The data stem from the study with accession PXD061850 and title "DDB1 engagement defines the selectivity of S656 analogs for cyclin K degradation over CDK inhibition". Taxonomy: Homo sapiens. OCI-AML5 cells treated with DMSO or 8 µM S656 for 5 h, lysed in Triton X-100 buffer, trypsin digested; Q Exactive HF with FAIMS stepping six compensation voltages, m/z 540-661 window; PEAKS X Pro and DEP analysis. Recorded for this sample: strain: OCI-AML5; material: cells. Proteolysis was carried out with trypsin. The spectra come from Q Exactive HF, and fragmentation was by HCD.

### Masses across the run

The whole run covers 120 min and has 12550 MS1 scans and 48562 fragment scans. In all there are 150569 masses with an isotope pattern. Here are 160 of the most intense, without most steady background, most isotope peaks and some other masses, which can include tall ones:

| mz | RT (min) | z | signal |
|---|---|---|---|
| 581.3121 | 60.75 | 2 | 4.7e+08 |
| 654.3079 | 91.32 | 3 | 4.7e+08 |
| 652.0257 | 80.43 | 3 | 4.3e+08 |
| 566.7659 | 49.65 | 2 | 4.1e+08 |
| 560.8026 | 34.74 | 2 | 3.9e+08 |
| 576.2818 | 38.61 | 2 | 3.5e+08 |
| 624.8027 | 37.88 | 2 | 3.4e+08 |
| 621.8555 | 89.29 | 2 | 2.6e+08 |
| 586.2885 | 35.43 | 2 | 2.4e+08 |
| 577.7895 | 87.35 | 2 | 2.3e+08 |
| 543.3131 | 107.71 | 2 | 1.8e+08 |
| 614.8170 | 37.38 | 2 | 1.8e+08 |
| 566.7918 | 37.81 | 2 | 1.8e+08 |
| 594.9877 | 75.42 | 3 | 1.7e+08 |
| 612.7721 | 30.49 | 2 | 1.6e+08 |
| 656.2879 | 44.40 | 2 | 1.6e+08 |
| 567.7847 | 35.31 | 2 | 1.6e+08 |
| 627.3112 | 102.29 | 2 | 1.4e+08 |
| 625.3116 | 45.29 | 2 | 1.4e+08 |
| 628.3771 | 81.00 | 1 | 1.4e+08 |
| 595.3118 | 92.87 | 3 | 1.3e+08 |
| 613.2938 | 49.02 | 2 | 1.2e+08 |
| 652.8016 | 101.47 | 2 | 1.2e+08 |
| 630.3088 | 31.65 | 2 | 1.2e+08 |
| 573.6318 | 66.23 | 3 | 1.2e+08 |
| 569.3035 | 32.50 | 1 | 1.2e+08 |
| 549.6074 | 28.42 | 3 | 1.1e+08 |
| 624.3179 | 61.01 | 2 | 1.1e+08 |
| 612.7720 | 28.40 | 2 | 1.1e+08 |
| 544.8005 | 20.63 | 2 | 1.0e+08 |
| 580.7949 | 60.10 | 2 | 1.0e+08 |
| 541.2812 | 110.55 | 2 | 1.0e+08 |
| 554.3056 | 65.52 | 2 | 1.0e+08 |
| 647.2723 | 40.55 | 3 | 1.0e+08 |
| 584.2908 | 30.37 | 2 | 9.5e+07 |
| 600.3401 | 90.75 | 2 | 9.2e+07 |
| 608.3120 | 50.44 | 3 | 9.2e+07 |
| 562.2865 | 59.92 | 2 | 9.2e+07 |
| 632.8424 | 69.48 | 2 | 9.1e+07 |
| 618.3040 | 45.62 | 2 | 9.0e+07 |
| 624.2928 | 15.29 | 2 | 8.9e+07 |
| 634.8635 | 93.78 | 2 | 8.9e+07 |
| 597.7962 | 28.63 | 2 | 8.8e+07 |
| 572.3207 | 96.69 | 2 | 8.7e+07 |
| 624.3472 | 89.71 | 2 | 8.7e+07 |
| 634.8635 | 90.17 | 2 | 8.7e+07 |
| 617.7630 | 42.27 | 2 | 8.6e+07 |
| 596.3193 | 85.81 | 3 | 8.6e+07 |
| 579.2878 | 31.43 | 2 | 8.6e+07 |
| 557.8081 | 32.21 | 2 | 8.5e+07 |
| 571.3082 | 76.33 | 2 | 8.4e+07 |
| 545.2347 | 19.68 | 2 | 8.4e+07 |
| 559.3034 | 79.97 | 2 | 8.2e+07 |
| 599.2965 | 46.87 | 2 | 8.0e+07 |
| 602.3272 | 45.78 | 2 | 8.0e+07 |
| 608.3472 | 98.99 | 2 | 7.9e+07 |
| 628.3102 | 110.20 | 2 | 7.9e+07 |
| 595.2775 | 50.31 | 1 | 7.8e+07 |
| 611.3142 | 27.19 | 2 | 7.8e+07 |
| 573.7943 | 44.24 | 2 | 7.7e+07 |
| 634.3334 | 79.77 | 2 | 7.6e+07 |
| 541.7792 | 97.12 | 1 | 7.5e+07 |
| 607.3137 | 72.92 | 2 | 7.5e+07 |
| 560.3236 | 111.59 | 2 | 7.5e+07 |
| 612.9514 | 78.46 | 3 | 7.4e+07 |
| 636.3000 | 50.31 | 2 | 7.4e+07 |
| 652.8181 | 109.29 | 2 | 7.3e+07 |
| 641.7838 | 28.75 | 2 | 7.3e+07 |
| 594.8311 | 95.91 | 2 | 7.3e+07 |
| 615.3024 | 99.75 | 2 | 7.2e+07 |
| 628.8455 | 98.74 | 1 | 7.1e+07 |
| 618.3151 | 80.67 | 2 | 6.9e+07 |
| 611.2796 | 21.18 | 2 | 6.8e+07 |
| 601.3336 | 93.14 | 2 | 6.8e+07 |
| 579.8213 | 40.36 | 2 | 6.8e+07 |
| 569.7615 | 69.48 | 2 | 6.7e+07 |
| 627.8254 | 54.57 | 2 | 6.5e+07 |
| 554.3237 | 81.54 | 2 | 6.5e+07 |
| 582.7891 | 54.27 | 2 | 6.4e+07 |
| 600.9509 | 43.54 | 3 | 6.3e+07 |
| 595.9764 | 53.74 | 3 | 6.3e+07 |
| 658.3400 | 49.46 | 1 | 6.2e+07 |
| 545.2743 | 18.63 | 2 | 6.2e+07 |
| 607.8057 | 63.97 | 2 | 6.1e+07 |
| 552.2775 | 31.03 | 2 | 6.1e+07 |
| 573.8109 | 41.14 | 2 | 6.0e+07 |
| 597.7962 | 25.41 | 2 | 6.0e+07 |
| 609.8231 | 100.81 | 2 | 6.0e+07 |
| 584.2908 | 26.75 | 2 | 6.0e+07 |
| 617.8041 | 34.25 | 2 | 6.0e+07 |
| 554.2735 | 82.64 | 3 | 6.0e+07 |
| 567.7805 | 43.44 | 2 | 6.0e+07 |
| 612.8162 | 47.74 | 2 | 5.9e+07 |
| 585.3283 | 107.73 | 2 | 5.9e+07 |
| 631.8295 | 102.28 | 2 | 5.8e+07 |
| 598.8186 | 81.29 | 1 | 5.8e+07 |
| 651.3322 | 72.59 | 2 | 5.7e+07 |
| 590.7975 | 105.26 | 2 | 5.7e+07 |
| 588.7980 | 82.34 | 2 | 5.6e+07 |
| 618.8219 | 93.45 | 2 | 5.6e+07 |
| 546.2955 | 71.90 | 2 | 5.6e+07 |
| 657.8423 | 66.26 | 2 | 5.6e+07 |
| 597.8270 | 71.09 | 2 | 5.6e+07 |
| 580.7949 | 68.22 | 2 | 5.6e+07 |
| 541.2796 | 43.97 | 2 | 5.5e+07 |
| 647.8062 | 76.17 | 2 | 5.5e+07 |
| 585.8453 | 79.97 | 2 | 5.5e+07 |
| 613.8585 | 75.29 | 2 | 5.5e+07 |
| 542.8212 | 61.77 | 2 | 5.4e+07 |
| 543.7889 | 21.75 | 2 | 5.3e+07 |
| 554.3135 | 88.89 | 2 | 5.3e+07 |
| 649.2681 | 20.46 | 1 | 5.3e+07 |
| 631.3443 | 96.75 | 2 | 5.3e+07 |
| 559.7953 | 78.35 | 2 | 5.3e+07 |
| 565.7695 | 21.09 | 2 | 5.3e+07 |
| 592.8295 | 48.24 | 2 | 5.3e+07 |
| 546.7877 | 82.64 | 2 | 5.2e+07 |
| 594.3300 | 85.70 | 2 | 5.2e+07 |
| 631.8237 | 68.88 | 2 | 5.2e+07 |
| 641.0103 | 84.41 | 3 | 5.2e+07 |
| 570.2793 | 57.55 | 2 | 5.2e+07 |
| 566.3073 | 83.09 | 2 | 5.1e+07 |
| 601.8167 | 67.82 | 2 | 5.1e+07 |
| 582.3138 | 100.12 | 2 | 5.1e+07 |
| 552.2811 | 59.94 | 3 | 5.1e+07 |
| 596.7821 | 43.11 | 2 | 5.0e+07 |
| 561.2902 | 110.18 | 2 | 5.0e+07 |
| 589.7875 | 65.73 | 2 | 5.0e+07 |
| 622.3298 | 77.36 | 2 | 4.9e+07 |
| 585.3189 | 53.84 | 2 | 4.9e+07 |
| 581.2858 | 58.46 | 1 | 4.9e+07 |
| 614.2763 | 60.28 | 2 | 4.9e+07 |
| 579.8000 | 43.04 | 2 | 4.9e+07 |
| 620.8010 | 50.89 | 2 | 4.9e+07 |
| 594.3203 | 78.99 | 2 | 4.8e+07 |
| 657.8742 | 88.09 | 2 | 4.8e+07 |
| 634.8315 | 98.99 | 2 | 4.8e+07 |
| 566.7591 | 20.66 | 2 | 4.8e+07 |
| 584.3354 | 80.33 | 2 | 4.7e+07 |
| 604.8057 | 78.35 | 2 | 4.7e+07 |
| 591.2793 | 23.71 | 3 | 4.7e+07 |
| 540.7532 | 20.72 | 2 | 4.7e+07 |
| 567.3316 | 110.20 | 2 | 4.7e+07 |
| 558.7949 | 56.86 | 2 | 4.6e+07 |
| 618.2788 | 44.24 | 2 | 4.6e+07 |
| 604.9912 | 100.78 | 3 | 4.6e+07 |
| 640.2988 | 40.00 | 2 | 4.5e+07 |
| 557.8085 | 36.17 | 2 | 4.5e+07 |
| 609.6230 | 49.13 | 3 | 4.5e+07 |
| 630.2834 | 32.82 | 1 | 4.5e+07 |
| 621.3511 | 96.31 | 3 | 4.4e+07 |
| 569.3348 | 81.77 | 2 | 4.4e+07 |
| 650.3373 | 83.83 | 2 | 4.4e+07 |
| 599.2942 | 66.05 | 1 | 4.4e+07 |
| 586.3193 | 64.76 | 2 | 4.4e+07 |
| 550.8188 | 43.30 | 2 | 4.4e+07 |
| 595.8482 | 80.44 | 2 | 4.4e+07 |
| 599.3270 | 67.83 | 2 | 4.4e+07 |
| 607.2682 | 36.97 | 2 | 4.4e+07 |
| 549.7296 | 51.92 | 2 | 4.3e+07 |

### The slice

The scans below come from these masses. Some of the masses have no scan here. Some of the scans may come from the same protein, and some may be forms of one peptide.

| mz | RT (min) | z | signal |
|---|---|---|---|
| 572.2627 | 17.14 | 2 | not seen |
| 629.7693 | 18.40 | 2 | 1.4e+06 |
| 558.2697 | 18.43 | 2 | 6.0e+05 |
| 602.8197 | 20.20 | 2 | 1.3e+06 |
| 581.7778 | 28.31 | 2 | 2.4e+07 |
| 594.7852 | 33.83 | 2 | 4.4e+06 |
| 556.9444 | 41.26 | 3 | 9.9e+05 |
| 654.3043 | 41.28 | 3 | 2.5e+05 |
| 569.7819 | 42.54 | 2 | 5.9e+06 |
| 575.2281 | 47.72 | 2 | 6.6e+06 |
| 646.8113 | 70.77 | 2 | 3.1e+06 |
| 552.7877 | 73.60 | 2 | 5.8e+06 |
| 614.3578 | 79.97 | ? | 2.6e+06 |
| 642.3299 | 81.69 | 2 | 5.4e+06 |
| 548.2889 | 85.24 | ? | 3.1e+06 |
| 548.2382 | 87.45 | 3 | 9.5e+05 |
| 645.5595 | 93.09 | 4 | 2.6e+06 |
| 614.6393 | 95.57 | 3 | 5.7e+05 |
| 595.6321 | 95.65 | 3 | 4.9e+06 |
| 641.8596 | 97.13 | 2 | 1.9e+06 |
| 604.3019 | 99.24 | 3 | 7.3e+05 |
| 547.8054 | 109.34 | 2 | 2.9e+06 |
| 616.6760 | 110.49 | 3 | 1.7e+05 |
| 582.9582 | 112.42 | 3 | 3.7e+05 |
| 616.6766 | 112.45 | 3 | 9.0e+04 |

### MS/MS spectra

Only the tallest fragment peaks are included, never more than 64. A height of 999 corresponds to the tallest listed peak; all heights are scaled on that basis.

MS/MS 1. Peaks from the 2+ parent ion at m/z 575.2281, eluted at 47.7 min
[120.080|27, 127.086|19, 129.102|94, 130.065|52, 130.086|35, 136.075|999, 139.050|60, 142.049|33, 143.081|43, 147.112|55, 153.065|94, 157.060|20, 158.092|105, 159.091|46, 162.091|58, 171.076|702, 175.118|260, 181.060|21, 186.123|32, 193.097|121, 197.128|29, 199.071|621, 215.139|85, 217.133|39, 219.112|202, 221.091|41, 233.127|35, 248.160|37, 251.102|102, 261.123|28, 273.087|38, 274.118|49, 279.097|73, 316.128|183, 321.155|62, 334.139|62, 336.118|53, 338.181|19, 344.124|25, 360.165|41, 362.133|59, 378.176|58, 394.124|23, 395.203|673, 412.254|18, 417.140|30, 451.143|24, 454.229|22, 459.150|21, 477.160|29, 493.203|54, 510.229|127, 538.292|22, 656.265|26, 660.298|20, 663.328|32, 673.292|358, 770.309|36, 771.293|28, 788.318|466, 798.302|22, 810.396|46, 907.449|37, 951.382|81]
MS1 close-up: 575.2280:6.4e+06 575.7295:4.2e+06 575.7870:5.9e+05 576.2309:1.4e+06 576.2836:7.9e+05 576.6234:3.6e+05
Ion assignments: [(175.118, "y1 +R"), (338.181, "y2 +Y"), (395.203, "y3 +G"), (510.229, "y4 +D"), (673.292, "y5 +Y"), (788.318, "y6 +D"), (951.382, "y7 +Y"), (142.049, "b1 +[Delta:H(2)C(2)]-D"), (199.071, "b2 +G"), (362.133, "b3 +Y"), (477.160, "b4 +D"), (158.092, "y1-NH3"), (321.155, "y2-NH3"), (378.176, "y3-NH3"), (493.203, "y4-NH3"), (656.265, "y5-NH3"), (770.309, "y6-H2O"), (771.293, "y6-NH3"), (181.060, "b2-H2O"), (344.124, "b3-H2O"), (459.150, "b4-H2O"), (171.076, "a2"), (334.139, "a3"), (193.097, "int(GY-CO)"), (221.091, "int(GY)"), (251.102, "int(YD-CO)"), (279.097, "int(YD)"), (336.118, "int(GYD)"), (394.124, "int(DYD)"), (451.143, "int(DYDG)"), (136.075, "Y immonium")]
First choice: [Delta:H(2)C(2)]-DGYDYDGYR
ID confidence: good, 85%
Next best: nothing close
From: Serine/arginine-rich splicing factor 1 (SRSF1, Q07955)

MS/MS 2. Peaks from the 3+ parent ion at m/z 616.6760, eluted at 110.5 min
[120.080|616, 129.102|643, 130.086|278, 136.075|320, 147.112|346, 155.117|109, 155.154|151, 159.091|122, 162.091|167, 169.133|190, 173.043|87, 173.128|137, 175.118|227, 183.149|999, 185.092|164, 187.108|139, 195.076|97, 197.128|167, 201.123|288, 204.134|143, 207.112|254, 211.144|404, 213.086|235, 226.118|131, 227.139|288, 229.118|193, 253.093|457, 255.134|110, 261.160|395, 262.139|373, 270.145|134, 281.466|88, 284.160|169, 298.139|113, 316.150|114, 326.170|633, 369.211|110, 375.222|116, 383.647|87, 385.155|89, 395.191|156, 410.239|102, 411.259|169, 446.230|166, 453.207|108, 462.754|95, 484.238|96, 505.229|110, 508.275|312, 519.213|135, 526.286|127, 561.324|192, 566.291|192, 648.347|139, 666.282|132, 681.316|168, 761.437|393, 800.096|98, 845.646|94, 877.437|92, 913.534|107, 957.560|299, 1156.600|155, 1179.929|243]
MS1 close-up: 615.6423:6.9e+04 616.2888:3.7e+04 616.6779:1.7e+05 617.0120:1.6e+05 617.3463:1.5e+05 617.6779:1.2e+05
Ion assignments: [(147.112, "y1 +K"), (262.139, "y2 +D"), (375.222, "y3 +L"), (561.324, "y5 +SV"), (761.437, "y7 +SI"), (957.560, "y9 +PV"), (211.144, "b2 +[Delta:H(2)C(2)]-LA"), (326.170, "b3 +D"), (526.286, "b5 +IS"), (446.230, "b8^2 +LHD"), (129.102, "y1-H2O"), (130.086, "y1-NH3"), (508.275, "b5-H2O"), (1156.600, "b11-H2O"), (183.149, "a2"), (284.160, "int(PVS)"), (298.139, "int(DIS-H2O)"), (316.150, "int(DIS)"), (453.207, "int(SLHD)")]
First choice: [Delta:H(2)C(2)]-LADISLHDPVSISVLDK
ID confidence: good, 85%
Next best: nothing close
From: ATP-dependent DNA helicase DDX31 (DDX31, Q9H8H2)

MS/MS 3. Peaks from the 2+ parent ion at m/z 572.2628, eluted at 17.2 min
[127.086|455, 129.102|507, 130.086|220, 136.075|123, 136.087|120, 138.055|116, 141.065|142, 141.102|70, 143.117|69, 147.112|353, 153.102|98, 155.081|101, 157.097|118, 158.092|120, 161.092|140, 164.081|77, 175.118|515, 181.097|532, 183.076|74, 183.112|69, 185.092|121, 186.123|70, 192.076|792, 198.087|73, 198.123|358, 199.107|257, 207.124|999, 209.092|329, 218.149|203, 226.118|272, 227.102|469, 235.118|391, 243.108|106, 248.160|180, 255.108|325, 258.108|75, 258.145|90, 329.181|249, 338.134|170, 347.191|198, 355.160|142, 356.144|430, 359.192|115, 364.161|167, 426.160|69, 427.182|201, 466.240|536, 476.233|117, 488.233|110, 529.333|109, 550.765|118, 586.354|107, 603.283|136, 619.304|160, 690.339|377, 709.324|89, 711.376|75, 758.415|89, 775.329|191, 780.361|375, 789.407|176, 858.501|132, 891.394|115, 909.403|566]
Ion assignments: [(175.118, "y1 +R"), (466.240, "y4 +AGY"), (709.324, "y6 +QD"), (780.361, "y7 +A"), (909.403, "y8 +E"), (235.118, "b2 +[Delta:H(2)C(2)]-AH"), (364.161, "b3 +E"), (158.092, "y1-NH3"), (891.394, "y8-H2O"), (207.124, "a2"), (136.075, "Y immonium")]
First choice: [Delta:H(2)C(2)]-AHEAQDAGYR
ID confidence: fair, 75%
Next best: nothing close
From: Protein phosphatase 3 catalytic subunit alpha (PPP3CA, Q08209) (or a close relative), if the peptide is right

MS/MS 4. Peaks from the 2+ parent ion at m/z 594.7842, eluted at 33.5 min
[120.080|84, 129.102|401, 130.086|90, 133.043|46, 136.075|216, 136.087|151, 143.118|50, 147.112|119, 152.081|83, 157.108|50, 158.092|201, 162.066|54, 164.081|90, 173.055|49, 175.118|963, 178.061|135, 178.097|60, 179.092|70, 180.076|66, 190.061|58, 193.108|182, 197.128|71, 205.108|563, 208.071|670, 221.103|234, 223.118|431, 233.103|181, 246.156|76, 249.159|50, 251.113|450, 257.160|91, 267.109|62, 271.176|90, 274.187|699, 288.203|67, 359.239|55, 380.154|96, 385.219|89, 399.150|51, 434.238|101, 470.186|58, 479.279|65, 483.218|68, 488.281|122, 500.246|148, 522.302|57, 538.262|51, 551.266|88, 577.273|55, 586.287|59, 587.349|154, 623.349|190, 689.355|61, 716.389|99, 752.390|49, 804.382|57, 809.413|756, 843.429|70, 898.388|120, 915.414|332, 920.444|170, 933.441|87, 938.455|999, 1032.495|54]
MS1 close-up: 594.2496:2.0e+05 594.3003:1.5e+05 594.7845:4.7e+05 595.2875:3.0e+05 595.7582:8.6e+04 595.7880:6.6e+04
Ion assignments: [(175.118, "y1 +R"), (288.203, "y2 +I"), (522.302, "y4 +AY"), (623.349, "y5 +T"), (752.390, "y6 +E"), (809.413, "y7 +G"), (938.455, "y8 +E"), (538.262, "y9^2 +H"), (251.113, "b2 +[Delta:H(2)C(2)]-SH"), (380.154, "b3 +E"), (157.108, "y1-H2O"), (158.092, "y1-NH3"), (271.176, "y2-NH3"), (434.238, "y3-NH3"), (920.444, "y8-H2O"), (233.103, "b2-H2O"), (223.118, "a2"), (267.109, "int(HE)"), (136.075, "Y immonium")]
First choice: [Delta:H(2)C(2)]-SHEGETAYIR
ID confidence: good, 85%
Next best: nothing close
From: Serine/arginine-rich splicing factor 1 (SRSF1, Q07955)

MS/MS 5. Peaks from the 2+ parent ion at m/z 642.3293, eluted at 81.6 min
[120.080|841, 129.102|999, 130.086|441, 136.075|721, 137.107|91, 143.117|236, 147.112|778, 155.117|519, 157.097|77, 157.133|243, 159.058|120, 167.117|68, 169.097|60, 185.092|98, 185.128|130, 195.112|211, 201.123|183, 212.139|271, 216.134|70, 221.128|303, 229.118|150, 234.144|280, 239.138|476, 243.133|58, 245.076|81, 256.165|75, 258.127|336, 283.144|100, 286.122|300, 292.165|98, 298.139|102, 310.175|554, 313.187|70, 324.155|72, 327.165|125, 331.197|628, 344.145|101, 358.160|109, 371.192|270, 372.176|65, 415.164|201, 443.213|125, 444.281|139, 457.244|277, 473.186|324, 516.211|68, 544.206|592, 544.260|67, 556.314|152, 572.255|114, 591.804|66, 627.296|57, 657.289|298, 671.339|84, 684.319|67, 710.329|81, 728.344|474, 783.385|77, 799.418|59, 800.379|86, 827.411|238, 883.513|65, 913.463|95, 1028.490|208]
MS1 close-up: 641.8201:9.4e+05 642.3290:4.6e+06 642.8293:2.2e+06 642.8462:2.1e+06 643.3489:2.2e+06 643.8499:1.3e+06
Ion assignments: [(147.112, "y1 +K"), (310.175, "y2 +Y"), (457.244, "y3 +F"), (556.314, "y4 +V"), (671.339, "y5 +D"), (800.379, "y6 +E"), (913.463, "y7 +I"), (1028.490, "y8 +D"), (256.165, "b2 +[Delta:H(2)C(2)]-TK"), (371.192, "b3 +D"), (728.344, "b6 +IED"), (827.411, "b7 +V"), (129.102, "y1-H2O"), (130.086, "y1-NH3"), (292.165, "y2-H2O"), (327.165, "y5-H2O^2"), (239.138, "b2-NH3"), (710.329, "b6-H2O"), (799.418, "a7"), (201.123, "int(DI-CO)"), (229.118, "int(DI)"), (243.133, "int(IE)"), (245.076, "int(ED)"), (344.145, "int(EDV)"), (358.160, "int(DIE)"), (473.186, "int(DIED)"), (120.080, "F immonium"), (136.075, "Y immonium")]
First choice: [Delta:H(2)C(2)]-TKDIEDVFYK
ID confidence: good, 90%
Next best: nothing close
From: Serine/arginine-rich splicing factor 1 (SRSF1, Q07955)

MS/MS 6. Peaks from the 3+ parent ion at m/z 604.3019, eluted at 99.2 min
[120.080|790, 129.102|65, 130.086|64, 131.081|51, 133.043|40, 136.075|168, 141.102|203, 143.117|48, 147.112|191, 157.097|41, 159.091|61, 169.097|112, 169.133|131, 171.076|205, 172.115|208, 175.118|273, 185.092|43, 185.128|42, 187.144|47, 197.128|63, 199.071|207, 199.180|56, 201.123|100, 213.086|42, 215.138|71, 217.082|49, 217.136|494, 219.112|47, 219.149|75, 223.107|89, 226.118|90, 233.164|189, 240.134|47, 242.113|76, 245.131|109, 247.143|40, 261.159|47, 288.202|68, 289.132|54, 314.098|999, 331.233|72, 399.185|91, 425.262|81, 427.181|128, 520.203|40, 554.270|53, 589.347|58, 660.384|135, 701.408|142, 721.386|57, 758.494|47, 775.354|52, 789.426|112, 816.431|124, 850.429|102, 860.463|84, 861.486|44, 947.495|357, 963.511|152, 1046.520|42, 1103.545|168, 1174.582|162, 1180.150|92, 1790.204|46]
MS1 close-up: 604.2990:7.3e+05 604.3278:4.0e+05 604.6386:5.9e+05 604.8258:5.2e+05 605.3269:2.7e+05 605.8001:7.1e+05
Ion assignments: [(175.118, "y1 +R"), (288.202, "y2 +I"), (425.262, "y3 +H"), (701.408, "y5 +YI"), (816.431, "y6 +D"), (1046.520, "y8 +TE"), (1103.545, "y9 +G"), (1174.582, "y10 +A"), (199.071, "b2 +[Delta:H(2)C(2)]-GD"), (314.098, "b3 +D"), (427.181, "b4 +L"), (261.159, "y4-NH3^2"), (171.076, "a2"), (399.185, "a4"), (226.118, "int(PAG)"), (136.075, "Y immonium")]
First choice: [Delta:H(2)C(2)]-GDDLLPAGTEDYIHIR
ID confidence: good, 90%
Next best: nothing close
From: Eukaryotic translation initiation factor 1 (EIF1, P41567) (or a close relative)

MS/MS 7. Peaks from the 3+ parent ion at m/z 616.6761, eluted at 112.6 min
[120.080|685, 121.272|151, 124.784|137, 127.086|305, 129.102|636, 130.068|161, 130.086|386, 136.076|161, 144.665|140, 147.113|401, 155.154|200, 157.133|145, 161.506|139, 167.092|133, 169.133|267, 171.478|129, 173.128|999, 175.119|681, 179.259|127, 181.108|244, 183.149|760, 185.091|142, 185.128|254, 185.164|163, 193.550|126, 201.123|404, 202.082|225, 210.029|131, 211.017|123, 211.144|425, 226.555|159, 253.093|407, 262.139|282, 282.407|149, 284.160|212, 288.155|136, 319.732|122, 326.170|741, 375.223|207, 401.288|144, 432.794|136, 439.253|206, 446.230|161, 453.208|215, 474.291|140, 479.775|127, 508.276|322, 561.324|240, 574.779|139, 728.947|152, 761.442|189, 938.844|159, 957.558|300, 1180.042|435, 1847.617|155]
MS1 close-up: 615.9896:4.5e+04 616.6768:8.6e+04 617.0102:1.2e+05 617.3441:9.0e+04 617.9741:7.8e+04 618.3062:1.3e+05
The same precursor as scan 2, but 2 min later. Recurring here: scan 2's b3, b8^2, y1, y2, y3, y5, y7 and y9.
Ion assignments: [(147.113, "y1 +K"), (262.139, "y2 +D"), (375.223, "y3 +L"), (474.291, "y4 +V"), (561.324, "y5 +S"), (761.442, "y7 +SI"), (957.558, "y9 +PV"), (211.144, "b2 +[Delta:H(2)C(2)]-LA"), (326.170, "b3 +D"), (439.253, "b4 +I"), (446.230, "b8^2"), (129.102, "y1-H2O"), (130.086, "y1-NH3"), (508.276, "b5-H2O"), (183.149, "a2"), (284.160, "int(PVS)"), (288.155, "int(SIS)"), (453.208, "int(SLHD)")]
First choice: [Delta:H(2)C(2)]-LADISLHDPVSISVLDK
ID confidence: good, 90%
Next best: nothing close
From: ATP-dependent DNA helicase DDX31 (DDX31, Q9H8H2)

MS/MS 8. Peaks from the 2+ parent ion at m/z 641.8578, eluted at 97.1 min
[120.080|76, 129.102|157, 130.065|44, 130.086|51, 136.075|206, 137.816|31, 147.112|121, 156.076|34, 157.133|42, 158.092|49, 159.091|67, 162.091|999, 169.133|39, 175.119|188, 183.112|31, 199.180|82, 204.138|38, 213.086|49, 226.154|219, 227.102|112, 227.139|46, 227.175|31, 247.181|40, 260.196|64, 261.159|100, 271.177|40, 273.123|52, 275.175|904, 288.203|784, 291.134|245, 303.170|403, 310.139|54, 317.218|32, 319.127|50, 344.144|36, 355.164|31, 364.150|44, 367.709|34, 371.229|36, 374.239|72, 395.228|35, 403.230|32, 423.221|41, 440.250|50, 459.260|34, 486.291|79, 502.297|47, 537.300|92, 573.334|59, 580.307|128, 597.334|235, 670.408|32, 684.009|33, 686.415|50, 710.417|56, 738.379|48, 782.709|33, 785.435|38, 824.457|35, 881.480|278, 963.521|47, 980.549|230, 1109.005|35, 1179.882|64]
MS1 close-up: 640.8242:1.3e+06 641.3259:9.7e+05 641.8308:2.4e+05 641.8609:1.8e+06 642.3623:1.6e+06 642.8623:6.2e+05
Ion assignments: [(175.119, "y1 +R"), (288.203, "y2 +I"), (403.230, "y3 +D"), (597.334, "y5 +PP"), (710.417, "y6 +L"), (824.457, "y7 +N"), (881.480, "y8 +G"), (980.549, "y9 +V"), (303.170, "b2 +[Delta:H(2)C(2)]-IY"), (459.260, "b4 +VG"), (158.092, "y1-NH3"), (271.177, "y2-NH3"), (580.307, "y5-NH3"), (963.521, "y9-NH3"), (275.175, "a2"), (374.239, "a3"), (213.086, "int(PD)"), (310.139, "int(PPD)"), (423.221, "int(LPPD)"), (136.075, "Y immonium")]
First choice: [Delta:H(2)C(2)]-IYVGNLPPDIR
ID confidence: good, 85%
Next best: nothing close
From: Serine/arginine-rich splicing factor 1 (SRSF1, Q07955)

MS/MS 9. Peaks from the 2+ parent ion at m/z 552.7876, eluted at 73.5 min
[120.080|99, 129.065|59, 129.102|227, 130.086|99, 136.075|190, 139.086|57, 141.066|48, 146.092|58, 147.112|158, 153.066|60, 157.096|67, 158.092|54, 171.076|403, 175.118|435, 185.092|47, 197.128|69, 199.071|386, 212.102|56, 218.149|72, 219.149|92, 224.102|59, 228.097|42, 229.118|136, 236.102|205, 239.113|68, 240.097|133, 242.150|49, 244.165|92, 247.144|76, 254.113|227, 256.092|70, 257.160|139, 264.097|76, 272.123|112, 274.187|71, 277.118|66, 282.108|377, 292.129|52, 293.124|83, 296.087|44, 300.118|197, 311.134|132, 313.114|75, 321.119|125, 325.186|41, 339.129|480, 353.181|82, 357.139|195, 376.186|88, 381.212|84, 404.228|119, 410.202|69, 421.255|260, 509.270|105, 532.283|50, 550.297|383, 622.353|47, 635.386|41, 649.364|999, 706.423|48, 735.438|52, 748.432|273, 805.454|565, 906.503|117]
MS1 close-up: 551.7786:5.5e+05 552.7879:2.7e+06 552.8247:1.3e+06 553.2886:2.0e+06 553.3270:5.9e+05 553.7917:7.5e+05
Ion assignments: [(175.118, "y1 +R"), (274.187, "y2 +V"), (421.255, "y3 +F"), (550.297, "y4 +E"), (649.364, "y5 +V"), (325.186, "y5^2"), (748.432, "y6 +V"), (805.454, "y7 +G"), (906.503, "y8 +T"), (199.071, "b2 +[Delta:H(2)C(2)]-DG"), (300.118, "b3 +T"), (357.139, "b4 +G"), (158.092, "y1-NH3"), (257.160, "y2-NH3"), (404.228, "y3-NH3"), (532.283, "y4-H2O"), (282.108, "b3-H2O"), (339.129, "b4-H2O"), (171.076, "a2"), (272.123, "a3"), (129.102, "int(GV-CO)"), (157.096, "int(GV)"), (219.149, "int(FV-CO)"), (229.118, "int(VE)"), (247.144, "int(FV)"), (277.118, "int(EF)"), (376.186, "int(VEF)"), (120.080, "F immonium")]
First choice: [Delta:H(2)C(2)]-DGTGVVEFVR
ID confidence: good, 90%
Next best: nothing close
From: Serine/arginine-rich splicing factor 1 (SRSF1, Q07955)

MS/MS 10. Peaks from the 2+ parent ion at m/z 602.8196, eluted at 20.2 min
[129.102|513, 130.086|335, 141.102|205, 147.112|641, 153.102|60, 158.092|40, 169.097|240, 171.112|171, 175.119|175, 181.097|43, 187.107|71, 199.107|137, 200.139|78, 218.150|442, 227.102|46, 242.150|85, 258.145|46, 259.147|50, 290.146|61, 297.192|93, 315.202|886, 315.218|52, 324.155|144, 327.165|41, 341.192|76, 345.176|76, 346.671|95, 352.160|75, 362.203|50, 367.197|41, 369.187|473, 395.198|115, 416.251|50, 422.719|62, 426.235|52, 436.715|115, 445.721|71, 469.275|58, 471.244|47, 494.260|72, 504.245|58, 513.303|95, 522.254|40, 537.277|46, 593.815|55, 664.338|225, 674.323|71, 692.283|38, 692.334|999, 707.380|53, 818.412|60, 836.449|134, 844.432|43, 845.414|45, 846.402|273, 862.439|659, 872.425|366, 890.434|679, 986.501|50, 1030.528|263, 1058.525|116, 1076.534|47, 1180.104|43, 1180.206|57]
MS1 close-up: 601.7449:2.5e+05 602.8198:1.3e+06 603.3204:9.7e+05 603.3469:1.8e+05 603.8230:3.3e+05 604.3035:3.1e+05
Ion assignments: [(147.112, "y1 +K"), (218.150, "y2 +A"), (315.202, "y3 +P"), (416.251, "y4 +T"), (1076.534, "y10"), (395.198, "b7^2"), (890.434, "b8 +T"), (445.721, "b8^2"), (1058.525, "b10 +PA"), (129.102, "y1-H2O"), (130.086, "y1-NH3"), (200.139, "y2-H2O"), (297.192, "y3-H2O"), (199.107, "b2-NH3"), (872.425, "b8-H2O"), (436.715, "b8-H2O^2"), (862.439, "a8"), (1030.528, "a10"), (593.815, "prec-H2O^2"), (327.165, "int(KDT-H2O)"), (345.176, "int(KDT)")]
First choice: KSWGSKDTPAK
ID confidence: firm, 98%
Next best: nothing close
From: Protein FAM83E (FAM83E, Q2M2I3)

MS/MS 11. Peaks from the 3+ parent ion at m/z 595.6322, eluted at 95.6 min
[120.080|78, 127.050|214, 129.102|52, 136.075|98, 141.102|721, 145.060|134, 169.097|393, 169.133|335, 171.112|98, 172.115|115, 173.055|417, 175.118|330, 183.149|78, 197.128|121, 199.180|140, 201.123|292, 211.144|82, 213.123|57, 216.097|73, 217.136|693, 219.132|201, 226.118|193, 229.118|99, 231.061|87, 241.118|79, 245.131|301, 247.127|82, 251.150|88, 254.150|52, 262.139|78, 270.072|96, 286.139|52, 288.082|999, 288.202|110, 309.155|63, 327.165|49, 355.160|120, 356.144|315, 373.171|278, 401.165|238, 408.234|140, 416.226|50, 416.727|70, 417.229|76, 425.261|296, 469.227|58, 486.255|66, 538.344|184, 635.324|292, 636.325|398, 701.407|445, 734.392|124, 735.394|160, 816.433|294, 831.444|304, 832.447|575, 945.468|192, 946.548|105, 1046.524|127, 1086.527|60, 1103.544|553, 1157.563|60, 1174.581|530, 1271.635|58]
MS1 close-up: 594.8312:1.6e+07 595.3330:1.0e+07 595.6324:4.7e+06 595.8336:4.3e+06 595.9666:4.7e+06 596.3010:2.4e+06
Relative to scan 6, this peptide measures about 26.01 Da lighter. Shared peaks include that scan's y1, y2, y3, y5, y6, y8, y9 and y10. Shifted by that mass: scan 6's b2 to 173.055, b3 to 288.082, b4 to 401.165.
Ion assignments: [(175.118, "y1 +R"), (288.202, "y2 +I"), (425.261, "y3 +H"), (538.344, "y4 +I"), (701.407, "y5 +Y"), (816.433, "y6 +D"), (945.468, "y7 +E"), (1046.524, "y8 +T"), (1103.544, "y9 +G"), (1174.581, "y10 +A"), (1271.635, "y11 +P"), (636.325, "y11^2"), (173.055, "b2 +GD"), (288.082, "b3 +D"), (401.165, "b4 +L"), (408.234, "y3-NH3"), (1086.527, "y9-NH3"), (1157.563, "y10-NH3"), (270.072, "b3-H2O"), (145.060, "a2"), (373.171, "a4"), (141.102, "int(PA-CO)"), (169.097, "int(PA)"), (183.149, "int(LP-CO)"), (201.123, "int(DL-CO)"), (211.144, "int(LP)"), (226.118, "int(PAG)"), (229.118, "int(DL)"), (231.061, "int(DD)"), (251.150, "int(IH)"), (327.165, "int(PAGT)"), (136.075, "Y immonium")]
First choice: GDDLLPAGTEDYIHIR
ID confidence: firm, 99%
Next best: nothing close
From: Eukaryotic translation initiation factor 1 (EIF1, P41567) (or a close relative)

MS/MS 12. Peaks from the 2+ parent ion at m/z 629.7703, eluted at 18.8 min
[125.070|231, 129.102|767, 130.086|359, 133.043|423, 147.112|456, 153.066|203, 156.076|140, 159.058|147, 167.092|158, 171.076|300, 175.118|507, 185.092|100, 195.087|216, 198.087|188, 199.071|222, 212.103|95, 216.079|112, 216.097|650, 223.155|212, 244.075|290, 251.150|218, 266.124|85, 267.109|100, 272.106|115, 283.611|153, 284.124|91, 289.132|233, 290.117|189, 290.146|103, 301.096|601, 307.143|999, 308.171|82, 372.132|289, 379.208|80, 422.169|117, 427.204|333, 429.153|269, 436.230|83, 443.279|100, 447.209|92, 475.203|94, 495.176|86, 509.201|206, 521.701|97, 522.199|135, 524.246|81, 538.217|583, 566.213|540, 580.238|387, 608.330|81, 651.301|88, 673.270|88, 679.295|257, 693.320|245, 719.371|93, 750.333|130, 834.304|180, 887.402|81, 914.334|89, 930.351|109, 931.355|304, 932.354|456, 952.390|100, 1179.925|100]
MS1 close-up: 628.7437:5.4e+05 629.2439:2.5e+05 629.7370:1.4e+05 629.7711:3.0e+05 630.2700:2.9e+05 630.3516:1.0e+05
Ion assignments: [(147.112, "y1 +K"), (307.143, "y2 +C[Carbamidomethyl]"), (422.169, "y3 +D"), (509.201, "y4 +S"), (580.238, "y5 +A"), (693.320, "y6 +I"), (887.402, "y8 +GH"), (244.075, "b2 +[Delta:H(2)C(2)]-C[Carbamidomethyl]G"), (301.096, "b3 +G"), (372.132, "b4 +A"), (429.153, "b5 +G"), (566.213, "b6 +H"), (283.611, "b6^2"), (679.295, "b7 +I"), (750.333, "b8 +A"), (952.390, "b10 +SD"), (129.102, "y1-H2O"), (130.086, "y1-NH3"), (289.132, "y2-H2O"), (290.117, "y2-NH3"), (159.058, "a1"), (216.079, "a2"), (538.217, "a6"), (651.301, "a7"), (167.092, "int(GH-CO)"), (195.087, "int(GH)"), (223.155, "int(HI-CO)"), (251.150, "int(HI)"), (266.124, "int(AGH)"), (308.171, "int(GHI)"), (379.208, "int(AGHI)"), (133.043, "C(cam) immonium")]
First choice: [Delta:H(2)C(2)]-C[Carbamidomethyl]GGAGHIASDC[Carbamidomethyl]K
ID confidence: good, 90%
Next best: nothing close
From: Splicing factor 1 (SF1, Q15637)

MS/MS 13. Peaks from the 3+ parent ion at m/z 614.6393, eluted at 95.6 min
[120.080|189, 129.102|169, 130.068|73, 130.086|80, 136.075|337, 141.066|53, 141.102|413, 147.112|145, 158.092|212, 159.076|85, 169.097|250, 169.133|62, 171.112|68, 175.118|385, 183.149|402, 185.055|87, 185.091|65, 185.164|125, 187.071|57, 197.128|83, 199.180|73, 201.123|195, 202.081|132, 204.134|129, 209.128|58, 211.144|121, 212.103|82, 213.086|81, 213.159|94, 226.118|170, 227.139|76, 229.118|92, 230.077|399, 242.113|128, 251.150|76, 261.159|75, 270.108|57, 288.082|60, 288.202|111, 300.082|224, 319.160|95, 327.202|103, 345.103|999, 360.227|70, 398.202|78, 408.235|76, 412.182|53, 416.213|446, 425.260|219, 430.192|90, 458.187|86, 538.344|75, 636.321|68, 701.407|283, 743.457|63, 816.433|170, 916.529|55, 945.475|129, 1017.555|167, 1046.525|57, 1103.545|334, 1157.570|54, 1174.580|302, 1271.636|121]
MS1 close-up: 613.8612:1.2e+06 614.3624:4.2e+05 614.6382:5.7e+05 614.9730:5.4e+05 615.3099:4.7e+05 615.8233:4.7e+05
Against scan 11, this peptide measures about 57.02 Da heavier. The peaks in common include that scan's y5, y6, y7, y8, y9, y10, y11 and y11^2. Moved by the same mass: scan 11's b2 to 230.077, b3 to 345.103, b4 to 458.187.
Ion assignments: [(175.118, "y1 +R"), (288.202, "y2 +I"), (425.260, "y3 +H"), (538.344, "y4 +I"), (701.407, "y5 +Y"), (816.433, "y6 +D"), (945.475, "y7 +E"), (1046.525, "y8 +T"), (1103.545, "y9 +G"), (1174.580, "y10 +A"), (1271.636, "y11 +P"), (636.321, "y11^2"), (230.077, "b2 +[Carbamidomethyl]-GD"), (345.103, "b3 +D"), (458.187, "b4 +L"), (158.092, "y1-NH3"), (408.235, "y3-NH3"), (261.159, "y4-NH3^2"), (202.081, "a2"), (430.192, "a4"), (141.066, "int(GT-H2O)"), (141.102, "int(PA-CO)"), (159.076, "int(GT)"), (169.097, "int(PA)"), (183.149, "int(LP-CO)"), (201.123, "int(DL-CO)"), (211.144, "int(LP)"), (226.118, "int(PAG)"), (229.118, "int(DL)"), (251.150, "int(IH)"), (136.075, "Y immonium")]
First choice: [Carbamidomethyl]-GDDLLPAGTEDYIHIR
ID confidence: fair, 70%
Next best: nothing close
From: Eukaryotic translation initiation factor 1 (EIF1, P41567) (or a close relative), if the peptide is right

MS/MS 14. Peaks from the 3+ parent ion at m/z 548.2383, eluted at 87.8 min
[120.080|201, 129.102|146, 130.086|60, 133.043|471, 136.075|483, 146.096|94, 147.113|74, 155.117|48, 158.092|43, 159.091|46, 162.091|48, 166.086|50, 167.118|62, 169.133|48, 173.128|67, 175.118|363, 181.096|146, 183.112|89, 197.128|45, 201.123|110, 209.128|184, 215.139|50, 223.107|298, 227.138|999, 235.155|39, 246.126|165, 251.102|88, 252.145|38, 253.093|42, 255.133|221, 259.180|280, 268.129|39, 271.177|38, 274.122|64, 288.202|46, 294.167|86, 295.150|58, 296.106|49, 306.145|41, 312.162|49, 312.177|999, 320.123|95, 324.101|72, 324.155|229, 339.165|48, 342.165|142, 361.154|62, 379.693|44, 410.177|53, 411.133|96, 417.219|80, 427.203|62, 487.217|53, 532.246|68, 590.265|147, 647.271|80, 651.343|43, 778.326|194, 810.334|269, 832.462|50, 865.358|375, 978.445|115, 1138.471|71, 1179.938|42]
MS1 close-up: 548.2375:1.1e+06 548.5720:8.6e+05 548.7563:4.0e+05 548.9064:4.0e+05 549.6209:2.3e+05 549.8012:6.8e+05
Ion assignments: [(147.113, "y1 +K"), (778.326, "b7"), (865.358, "b8 +S"), (978.445, "b9 +L"), (129.102, "y1-H2O"), (130.086, "y1-NH3"), (590.265, "y10-NH3^2"), (133.043, "C(cam) immonium")]
First choice: [Acetyl]-ETSSMLSSLNDEC[Carbamidomethyl]K
ID confidence: good, 90%
Next best: nothing close
From: Protein FAM83B (FAM83B, Q5T0W9)

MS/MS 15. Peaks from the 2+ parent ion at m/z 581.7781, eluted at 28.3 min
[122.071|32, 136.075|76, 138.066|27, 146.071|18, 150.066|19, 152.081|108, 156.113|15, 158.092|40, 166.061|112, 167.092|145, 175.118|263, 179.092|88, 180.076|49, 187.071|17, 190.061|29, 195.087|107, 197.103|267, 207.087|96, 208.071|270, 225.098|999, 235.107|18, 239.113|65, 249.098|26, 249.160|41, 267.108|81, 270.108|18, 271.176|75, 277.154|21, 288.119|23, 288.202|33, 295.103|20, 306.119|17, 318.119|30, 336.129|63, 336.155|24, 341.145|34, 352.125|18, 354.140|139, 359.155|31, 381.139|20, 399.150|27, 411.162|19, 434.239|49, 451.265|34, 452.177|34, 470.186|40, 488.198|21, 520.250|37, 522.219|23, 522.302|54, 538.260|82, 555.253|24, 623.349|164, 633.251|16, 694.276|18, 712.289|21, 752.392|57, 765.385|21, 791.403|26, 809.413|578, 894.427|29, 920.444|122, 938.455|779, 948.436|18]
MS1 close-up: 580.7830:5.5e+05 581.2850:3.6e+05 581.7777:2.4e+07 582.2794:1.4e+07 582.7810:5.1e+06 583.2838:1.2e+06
Against scan 4, this peptide measures about 26.01 Da lighter. Recurring here: that scan's y1, y2, y4, y5, y6, y7, y8 and y9^2. Moved by the same mass: scan 4's b2 to 225.098, b3 to 354.140.
Ion assignments: [(175.118, "y1 +R"), (288.202, "y2 +I"), (451.265, "y3 +Y"), (522.302, "y4 +A"), (623.349, "y5 +T"), (752.392, "y6 +E"), (809.413, "y7 +G"), (938.455, "y8 +E"), (538.260, "y9^2 +H"), (225.098, "b2 +SH"), (354.140, "b3 +E"), (411.162, "b4 +G"), (712.289, "b7 +ETA"), (158.092, "y1-NH3"), (271.176, "y2-NH3"), (434.239, "y3-NH3"), (791.403, "y7-H2O"), (920.444, "y8-H2O"), (207.087, "b2-H2O"), (336.129, "b3-H2O"), (694.276, "b7-H2O"), (197.103, "a2"), (187.071, "int(EG)"), (235.107, "int(AY)"), (239.113, "int(HE-CO)"), (249.098, "int(HE-H2O)"), (249.160, "int(YI-CO)"), (267.108, "int(HE)"), (270.108, "int(GET-H2O)"), (277.154, "int(YI)"), (288.119, "int(GET)"), (336.155, "int(TAY)"), (359.155, "int(GETA)"), (136.075, "Y immonium")]
First choice: SHEGETAYIR
ID confidence: firm, 99%
Next best: nothing close
From: Serine/arginine-rich splicing factor 1 (SRSF1, Q07955)

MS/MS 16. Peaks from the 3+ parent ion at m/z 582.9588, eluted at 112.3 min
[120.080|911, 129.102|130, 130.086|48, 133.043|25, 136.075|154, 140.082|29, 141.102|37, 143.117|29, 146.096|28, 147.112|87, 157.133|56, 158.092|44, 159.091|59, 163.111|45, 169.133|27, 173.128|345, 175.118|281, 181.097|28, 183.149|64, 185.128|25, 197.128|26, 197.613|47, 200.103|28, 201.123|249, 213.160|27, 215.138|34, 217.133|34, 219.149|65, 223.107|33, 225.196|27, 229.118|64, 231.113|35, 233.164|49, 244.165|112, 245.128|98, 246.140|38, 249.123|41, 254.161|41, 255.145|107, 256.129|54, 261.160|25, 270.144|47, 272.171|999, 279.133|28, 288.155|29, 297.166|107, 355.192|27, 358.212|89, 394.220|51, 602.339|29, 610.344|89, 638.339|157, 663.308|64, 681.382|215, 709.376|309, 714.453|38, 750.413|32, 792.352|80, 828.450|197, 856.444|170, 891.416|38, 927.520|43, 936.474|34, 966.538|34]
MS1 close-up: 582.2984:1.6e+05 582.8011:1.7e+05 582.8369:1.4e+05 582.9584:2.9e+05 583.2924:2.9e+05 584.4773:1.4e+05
Ion assignments: [(175.118, "y1 +R"), (272.171, "y2 +P"), (663.308, "y5 +FED"), (792.352, "y6 +E"), (891.416, "y7 +V"), (297.166, "b3 +[Delta:H(2)C(2)]-RGG"), (394.220, "b4 +P"), (197.613, "b4^2"), (246.140, "b5^2 +P"), (638.339, "b6 +F"), (709.376, "b7 +A"), (355.192, "b7^2"), (856.444, "b8 +F"), (158.092, "y1-NH3"), (254.161, "y2-H2O"), (255.145, "y2-NH3"), (140.082, "b3-H2O^2"), (610.344, "a6"), (681.382, "a7"), (828.450, "a8"), (201.123, "int(VE-CO)"), (217.133, "int(PF-CO)"), (229.118, "int(VE)"), (245.128, "int(PF)"), (120.080, "F immonium")]
First choice: [Delta:H(2)C(2)]-RGGPPFAFVEFEDPR
ID confidence: good, 85%
Next best: nothing close
From: Serine/arginine-rich splicing factor 1 (SRSF1, Q07955)

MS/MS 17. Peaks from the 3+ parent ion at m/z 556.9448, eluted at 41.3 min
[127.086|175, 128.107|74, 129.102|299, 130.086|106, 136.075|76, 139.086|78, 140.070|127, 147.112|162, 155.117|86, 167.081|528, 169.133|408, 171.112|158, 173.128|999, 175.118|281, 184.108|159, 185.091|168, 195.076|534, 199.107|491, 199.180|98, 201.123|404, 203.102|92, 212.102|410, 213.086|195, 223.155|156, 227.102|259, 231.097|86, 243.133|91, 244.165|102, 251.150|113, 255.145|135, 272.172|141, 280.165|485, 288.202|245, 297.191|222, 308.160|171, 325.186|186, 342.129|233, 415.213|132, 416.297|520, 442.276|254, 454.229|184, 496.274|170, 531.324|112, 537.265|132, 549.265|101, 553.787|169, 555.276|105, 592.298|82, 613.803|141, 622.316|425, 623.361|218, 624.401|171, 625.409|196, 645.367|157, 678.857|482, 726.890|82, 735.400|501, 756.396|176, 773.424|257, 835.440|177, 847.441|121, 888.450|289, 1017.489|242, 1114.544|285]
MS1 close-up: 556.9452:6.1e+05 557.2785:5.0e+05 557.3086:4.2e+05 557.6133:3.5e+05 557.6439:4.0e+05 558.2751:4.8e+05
Ion assignments: [(147.112, "y1 +K"), (416.297, "y3 +LR"), (531.324, "y4 +D"), (645.367, "y5 +N"), (773.424, "y6 +Q"), (888.450, "y7 +D"), (1017.489, "y8 +E"), (1114.544, "y9 +P"), (212.102, "b2 +[Delta:H(2)C(2)]-QG"), (325.186, "b3 +I"), (454.229, "b4 +E"), (555.276, "b5 +T"), (129.102, "y1-H2O"), (130.086, "y1-NH3"), (756.396, "y6-NH3"), (549.265, "y9-NH3^2"), (195.076, "b2-NH3"), (308.160, "b3-NH3"), (537.265, "b5-H2O"), (127.086, "a1"), (184.108, "a2"), (297.191, "a3"), (342.129, "int(PED)")]
First choice: [Delta:H(2)C(2)]-QGIETPEDQNDLRK
ID confidence: good, 85%
Next best: nothing close
From: Splicing factor 1 (SF1, Q15637)

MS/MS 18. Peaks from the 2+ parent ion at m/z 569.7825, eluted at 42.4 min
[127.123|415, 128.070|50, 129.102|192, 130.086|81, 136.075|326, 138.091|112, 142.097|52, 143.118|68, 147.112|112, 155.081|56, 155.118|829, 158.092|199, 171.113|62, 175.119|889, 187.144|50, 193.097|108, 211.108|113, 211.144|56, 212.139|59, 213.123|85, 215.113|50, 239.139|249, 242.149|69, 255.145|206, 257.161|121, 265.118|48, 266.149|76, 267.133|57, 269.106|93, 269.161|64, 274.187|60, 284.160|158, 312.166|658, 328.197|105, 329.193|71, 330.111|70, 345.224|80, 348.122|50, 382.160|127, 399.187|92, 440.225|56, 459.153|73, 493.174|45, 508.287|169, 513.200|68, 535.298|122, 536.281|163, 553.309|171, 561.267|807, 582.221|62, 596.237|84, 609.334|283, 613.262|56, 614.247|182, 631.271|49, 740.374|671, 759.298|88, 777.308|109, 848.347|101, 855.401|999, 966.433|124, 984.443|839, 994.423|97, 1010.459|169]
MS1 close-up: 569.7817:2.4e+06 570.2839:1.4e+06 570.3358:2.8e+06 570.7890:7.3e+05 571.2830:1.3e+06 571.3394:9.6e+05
Ion assignments: [(175.119, "y1 +R"), (274.187, "y2 +V"), (345.224, "y3 +A"), (508.287, "y4 +Y"), (609.334, "y5 +T"), (740.374, "y6 +M"), (855.401, "y7 +D"), (984.443, "y8 +E"), (155.118, "b1 +[Delta:H(2)C(2)]-K"), (284.160, "b2 +E"), (399.187, "b3 +D"), (631.271, "b5 +MT"), (158.092, "y1-NH3"), (257.161, "y2-NH3"), (328.197, "y3-NH3"), (966.433, "y8-H2O"), (266.149, "b2-H2O"), (267.133, "b2-NH3"), (382.160, "b3-NH3"), (513.200, "b4-NH3"), (613.262, "b5-H2O"), (614.247, "b5-NH3"), (777.308, "b6-NH3"), (848.347, "b7-NH3"), (127.123, "a1"), (561.267, "prec-NH3^2"), (143.118, "int(AV-CO)"), (171.113, "int(AV)"), (265.118, "int(TY)"), (330.111, "int(DMT-H2O)"), (348.122, "int(DMT)"), (136.075, "Y immonium")]
First choice: [Delta:H(2)C(2)]-KEDMTYAVR
ID confidence: good, 90%
Next best: nothing close
From: Serine/arginine-rich splicing factor 1 (SRSF1, Q07955)

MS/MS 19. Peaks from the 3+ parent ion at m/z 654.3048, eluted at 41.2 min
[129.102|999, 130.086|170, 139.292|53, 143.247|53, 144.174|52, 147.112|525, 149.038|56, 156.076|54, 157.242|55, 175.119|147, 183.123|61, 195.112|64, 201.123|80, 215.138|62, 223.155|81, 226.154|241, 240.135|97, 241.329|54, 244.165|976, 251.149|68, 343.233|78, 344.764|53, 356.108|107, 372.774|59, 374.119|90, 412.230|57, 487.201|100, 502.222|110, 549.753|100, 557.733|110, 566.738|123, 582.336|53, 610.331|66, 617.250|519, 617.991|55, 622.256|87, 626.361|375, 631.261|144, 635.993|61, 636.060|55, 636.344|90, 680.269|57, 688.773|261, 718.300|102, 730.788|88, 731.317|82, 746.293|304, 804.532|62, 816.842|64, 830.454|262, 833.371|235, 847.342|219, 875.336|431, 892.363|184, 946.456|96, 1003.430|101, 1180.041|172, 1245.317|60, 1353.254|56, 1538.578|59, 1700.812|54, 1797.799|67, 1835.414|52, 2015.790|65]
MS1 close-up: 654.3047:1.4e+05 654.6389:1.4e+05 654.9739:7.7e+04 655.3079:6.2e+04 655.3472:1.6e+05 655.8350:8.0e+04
Ion assignments: [(147.112, "y1 +K"), (244.165, "y2 +P"), (343.233, "y3 +V"), (502.222, "b4"), (617.250, "b5 +D"), (746.293, "b6 +E"), (875.336, "b7 +E"), (1003.430, "b8 +K"), (566.738, "b9^2 +E"), (631.261, "b10^2 +E"), (688.773, "b11^2 +D"), (129.102, "y1-H2O"), (130.086, "y1-NH3"), (226.154, "y2-H2O"), (557.733, "b9-H2O^2"), (622.256, "b10-H2O^2"), (718.300, "a6"), (847.342, "a7"), (356.108, "int(EED-H2O)"), (374.119, "int(EED)"), (487.201, "int(EEDI)")]
First choice: RSEEDEEKEEDIEVPK
ID confidence: firm, 99%
Next best: nothing close
From: Endoribonuclease Dicer (DICER1, Q9UPY3)

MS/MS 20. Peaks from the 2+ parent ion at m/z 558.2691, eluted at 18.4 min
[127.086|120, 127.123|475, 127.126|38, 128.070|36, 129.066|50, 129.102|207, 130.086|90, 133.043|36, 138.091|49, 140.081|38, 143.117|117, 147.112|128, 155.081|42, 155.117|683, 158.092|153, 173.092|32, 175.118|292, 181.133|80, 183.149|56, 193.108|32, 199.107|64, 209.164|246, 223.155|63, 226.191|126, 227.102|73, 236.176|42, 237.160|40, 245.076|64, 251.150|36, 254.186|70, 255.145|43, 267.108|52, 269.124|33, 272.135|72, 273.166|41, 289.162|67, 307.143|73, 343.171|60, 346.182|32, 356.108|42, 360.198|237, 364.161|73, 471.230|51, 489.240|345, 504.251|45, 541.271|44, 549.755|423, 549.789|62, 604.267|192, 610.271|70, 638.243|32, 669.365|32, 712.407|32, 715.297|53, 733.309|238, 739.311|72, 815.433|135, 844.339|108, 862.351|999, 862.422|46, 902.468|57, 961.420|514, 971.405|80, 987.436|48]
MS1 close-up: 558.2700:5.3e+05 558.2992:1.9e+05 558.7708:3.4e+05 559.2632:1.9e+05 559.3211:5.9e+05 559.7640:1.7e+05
Ion assignments: [(175.118, "y1 +R"), (289.162, "y3 +GG"), (360.198, "y4 +A"), (489.240, "y5 +E"), (604.267, "y6 +D"), (733.309, "y7 +E"), (862.351, "y8 +E"), (961.420, "y9 +V"), (155.117, "b1 +[Delta:H(2)C(2)]-K"), (254.186, "b2 +V"), (158.092, "y1-NH3"), (272.135, "y3-NH3"), (343.171, "y4-NH3"), (471.230, "y5-H2O"), (715.297, "y7-H2O"), (844.339, "y8-H2O"), (236.176, "b2-H2O"), (237.160, "b2-NH3"), (610.271, "b5-NH3"), (739.311, "b6-NH3"), (127.123, "a1"), (226.191, "a2"), (549.755, "prec-NH3^2"), (129.066, "int(AG)"), (245.076, "int(ED)")]
First choice: [Delta:H(2)C(2)]-KVEEDEAGGR
ID confidence: good, 90%
Next best: nothing close
From: Ubiquitin recognition factor in ER-associated degradation protein 1 (UFD1, Q92890)

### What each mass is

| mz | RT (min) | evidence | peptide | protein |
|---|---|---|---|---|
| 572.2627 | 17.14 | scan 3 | [Delta:H(2)C(2)]-AHEAQDAGYR (uncertain) | PPP3CA (or a close relative), if the peptide is right |
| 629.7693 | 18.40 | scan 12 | [Delta:H(2)C(2)]-C[Carbamidomethyl]GGAGHIASDC[Carbamidomethyl]K | SF1 |
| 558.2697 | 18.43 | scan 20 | [Delta:H(2)C(2)]-KVEEDEAGGR | UFD1 |
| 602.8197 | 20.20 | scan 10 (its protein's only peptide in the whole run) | KSWGSKDTPAK | FAM83E (rests on one peptide) |
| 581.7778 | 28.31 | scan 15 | SHEGETAYIR | SRSF1 |
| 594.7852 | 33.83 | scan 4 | [Delta:H(2)C(2)]-SHEGETAYIR | SRSF1 |
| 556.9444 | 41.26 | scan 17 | [Delta:H(2)C(2)]-QGIETPEDQNDLRK | SF1 |
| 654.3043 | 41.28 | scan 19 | RSEEDEEKEEDIEVPK | DICER1 |
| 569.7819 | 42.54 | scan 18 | [Delta:H(2)C(2)]-KEDMTYAVR | SRSF1 |
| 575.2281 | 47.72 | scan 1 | [Delta:H(2)C(2)]-DGYDYDGYR | SRSF1 |
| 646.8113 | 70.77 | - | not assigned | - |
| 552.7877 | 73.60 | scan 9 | [Delta:H(2)C(2)]-DGTGVVEFVR | SRSF1 |
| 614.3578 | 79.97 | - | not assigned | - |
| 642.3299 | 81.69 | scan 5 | [Delta:H(2)C(2)]-TKDIEDVFYK | SRSF1 |
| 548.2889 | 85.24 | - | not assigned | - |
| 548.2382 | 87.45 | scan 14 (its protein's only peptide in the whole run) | [Acetyl]-ETSSMLSSLNDEC[Carbamidomethyl]K | FAM83B (rests on one peptide) |
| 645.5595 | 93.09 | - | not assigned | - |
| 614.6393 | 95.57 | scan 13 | [Carbamidomethyl]-GDDLLPAGTEDYIHIR (uncertain) | EIF1 (or a close relative), if the peptide is right |
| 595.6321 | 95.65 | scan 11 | GDDLLPAGTEDYIHIR | EIF1 (or a close relative) |
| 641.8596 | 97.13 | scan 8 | [Delta:H(2)C(2)]-IYVGNLPPDIR | SRSF1 |
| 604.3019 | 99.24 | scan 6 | [Delta:H(2)C(2)]-GDDLLPAGTEDYIHIR | EIF1 (or a close relative) |
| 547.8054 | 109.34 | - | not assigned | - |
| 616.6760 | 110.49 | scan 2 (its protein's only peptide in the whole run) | [Delta:H(2)C(2)]-LADISLHDPVSISVLDK | DDX31 (rests on one peptide) |
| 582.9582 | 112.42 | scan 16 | [Delta:H(2)C(2)]-RGGPPFAFVEFEDPR | SRSF1 |
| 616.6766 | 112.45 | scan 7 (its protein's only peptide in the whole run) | [Delta:H(2)C(2)]-LADISLHDPVSISVLDK | DDX31 (rests on one peptide) |

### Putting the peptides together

- Scans 1, 4, 5, 8, 9, 15, 16 and 18: 7 peptides of Serine/arginine-rich splicing factor 1 (SRSF1, Q07955). These scans cover residues 18-38, 51-65, 75-83, 155-173 and 182-191 of its 248 residues.
- Scans 12 and 17: 2 peptides of Splicing factor 1 (SF1, Q15637). These scans cover residues 228-241 and 282-293 of its 639 residues.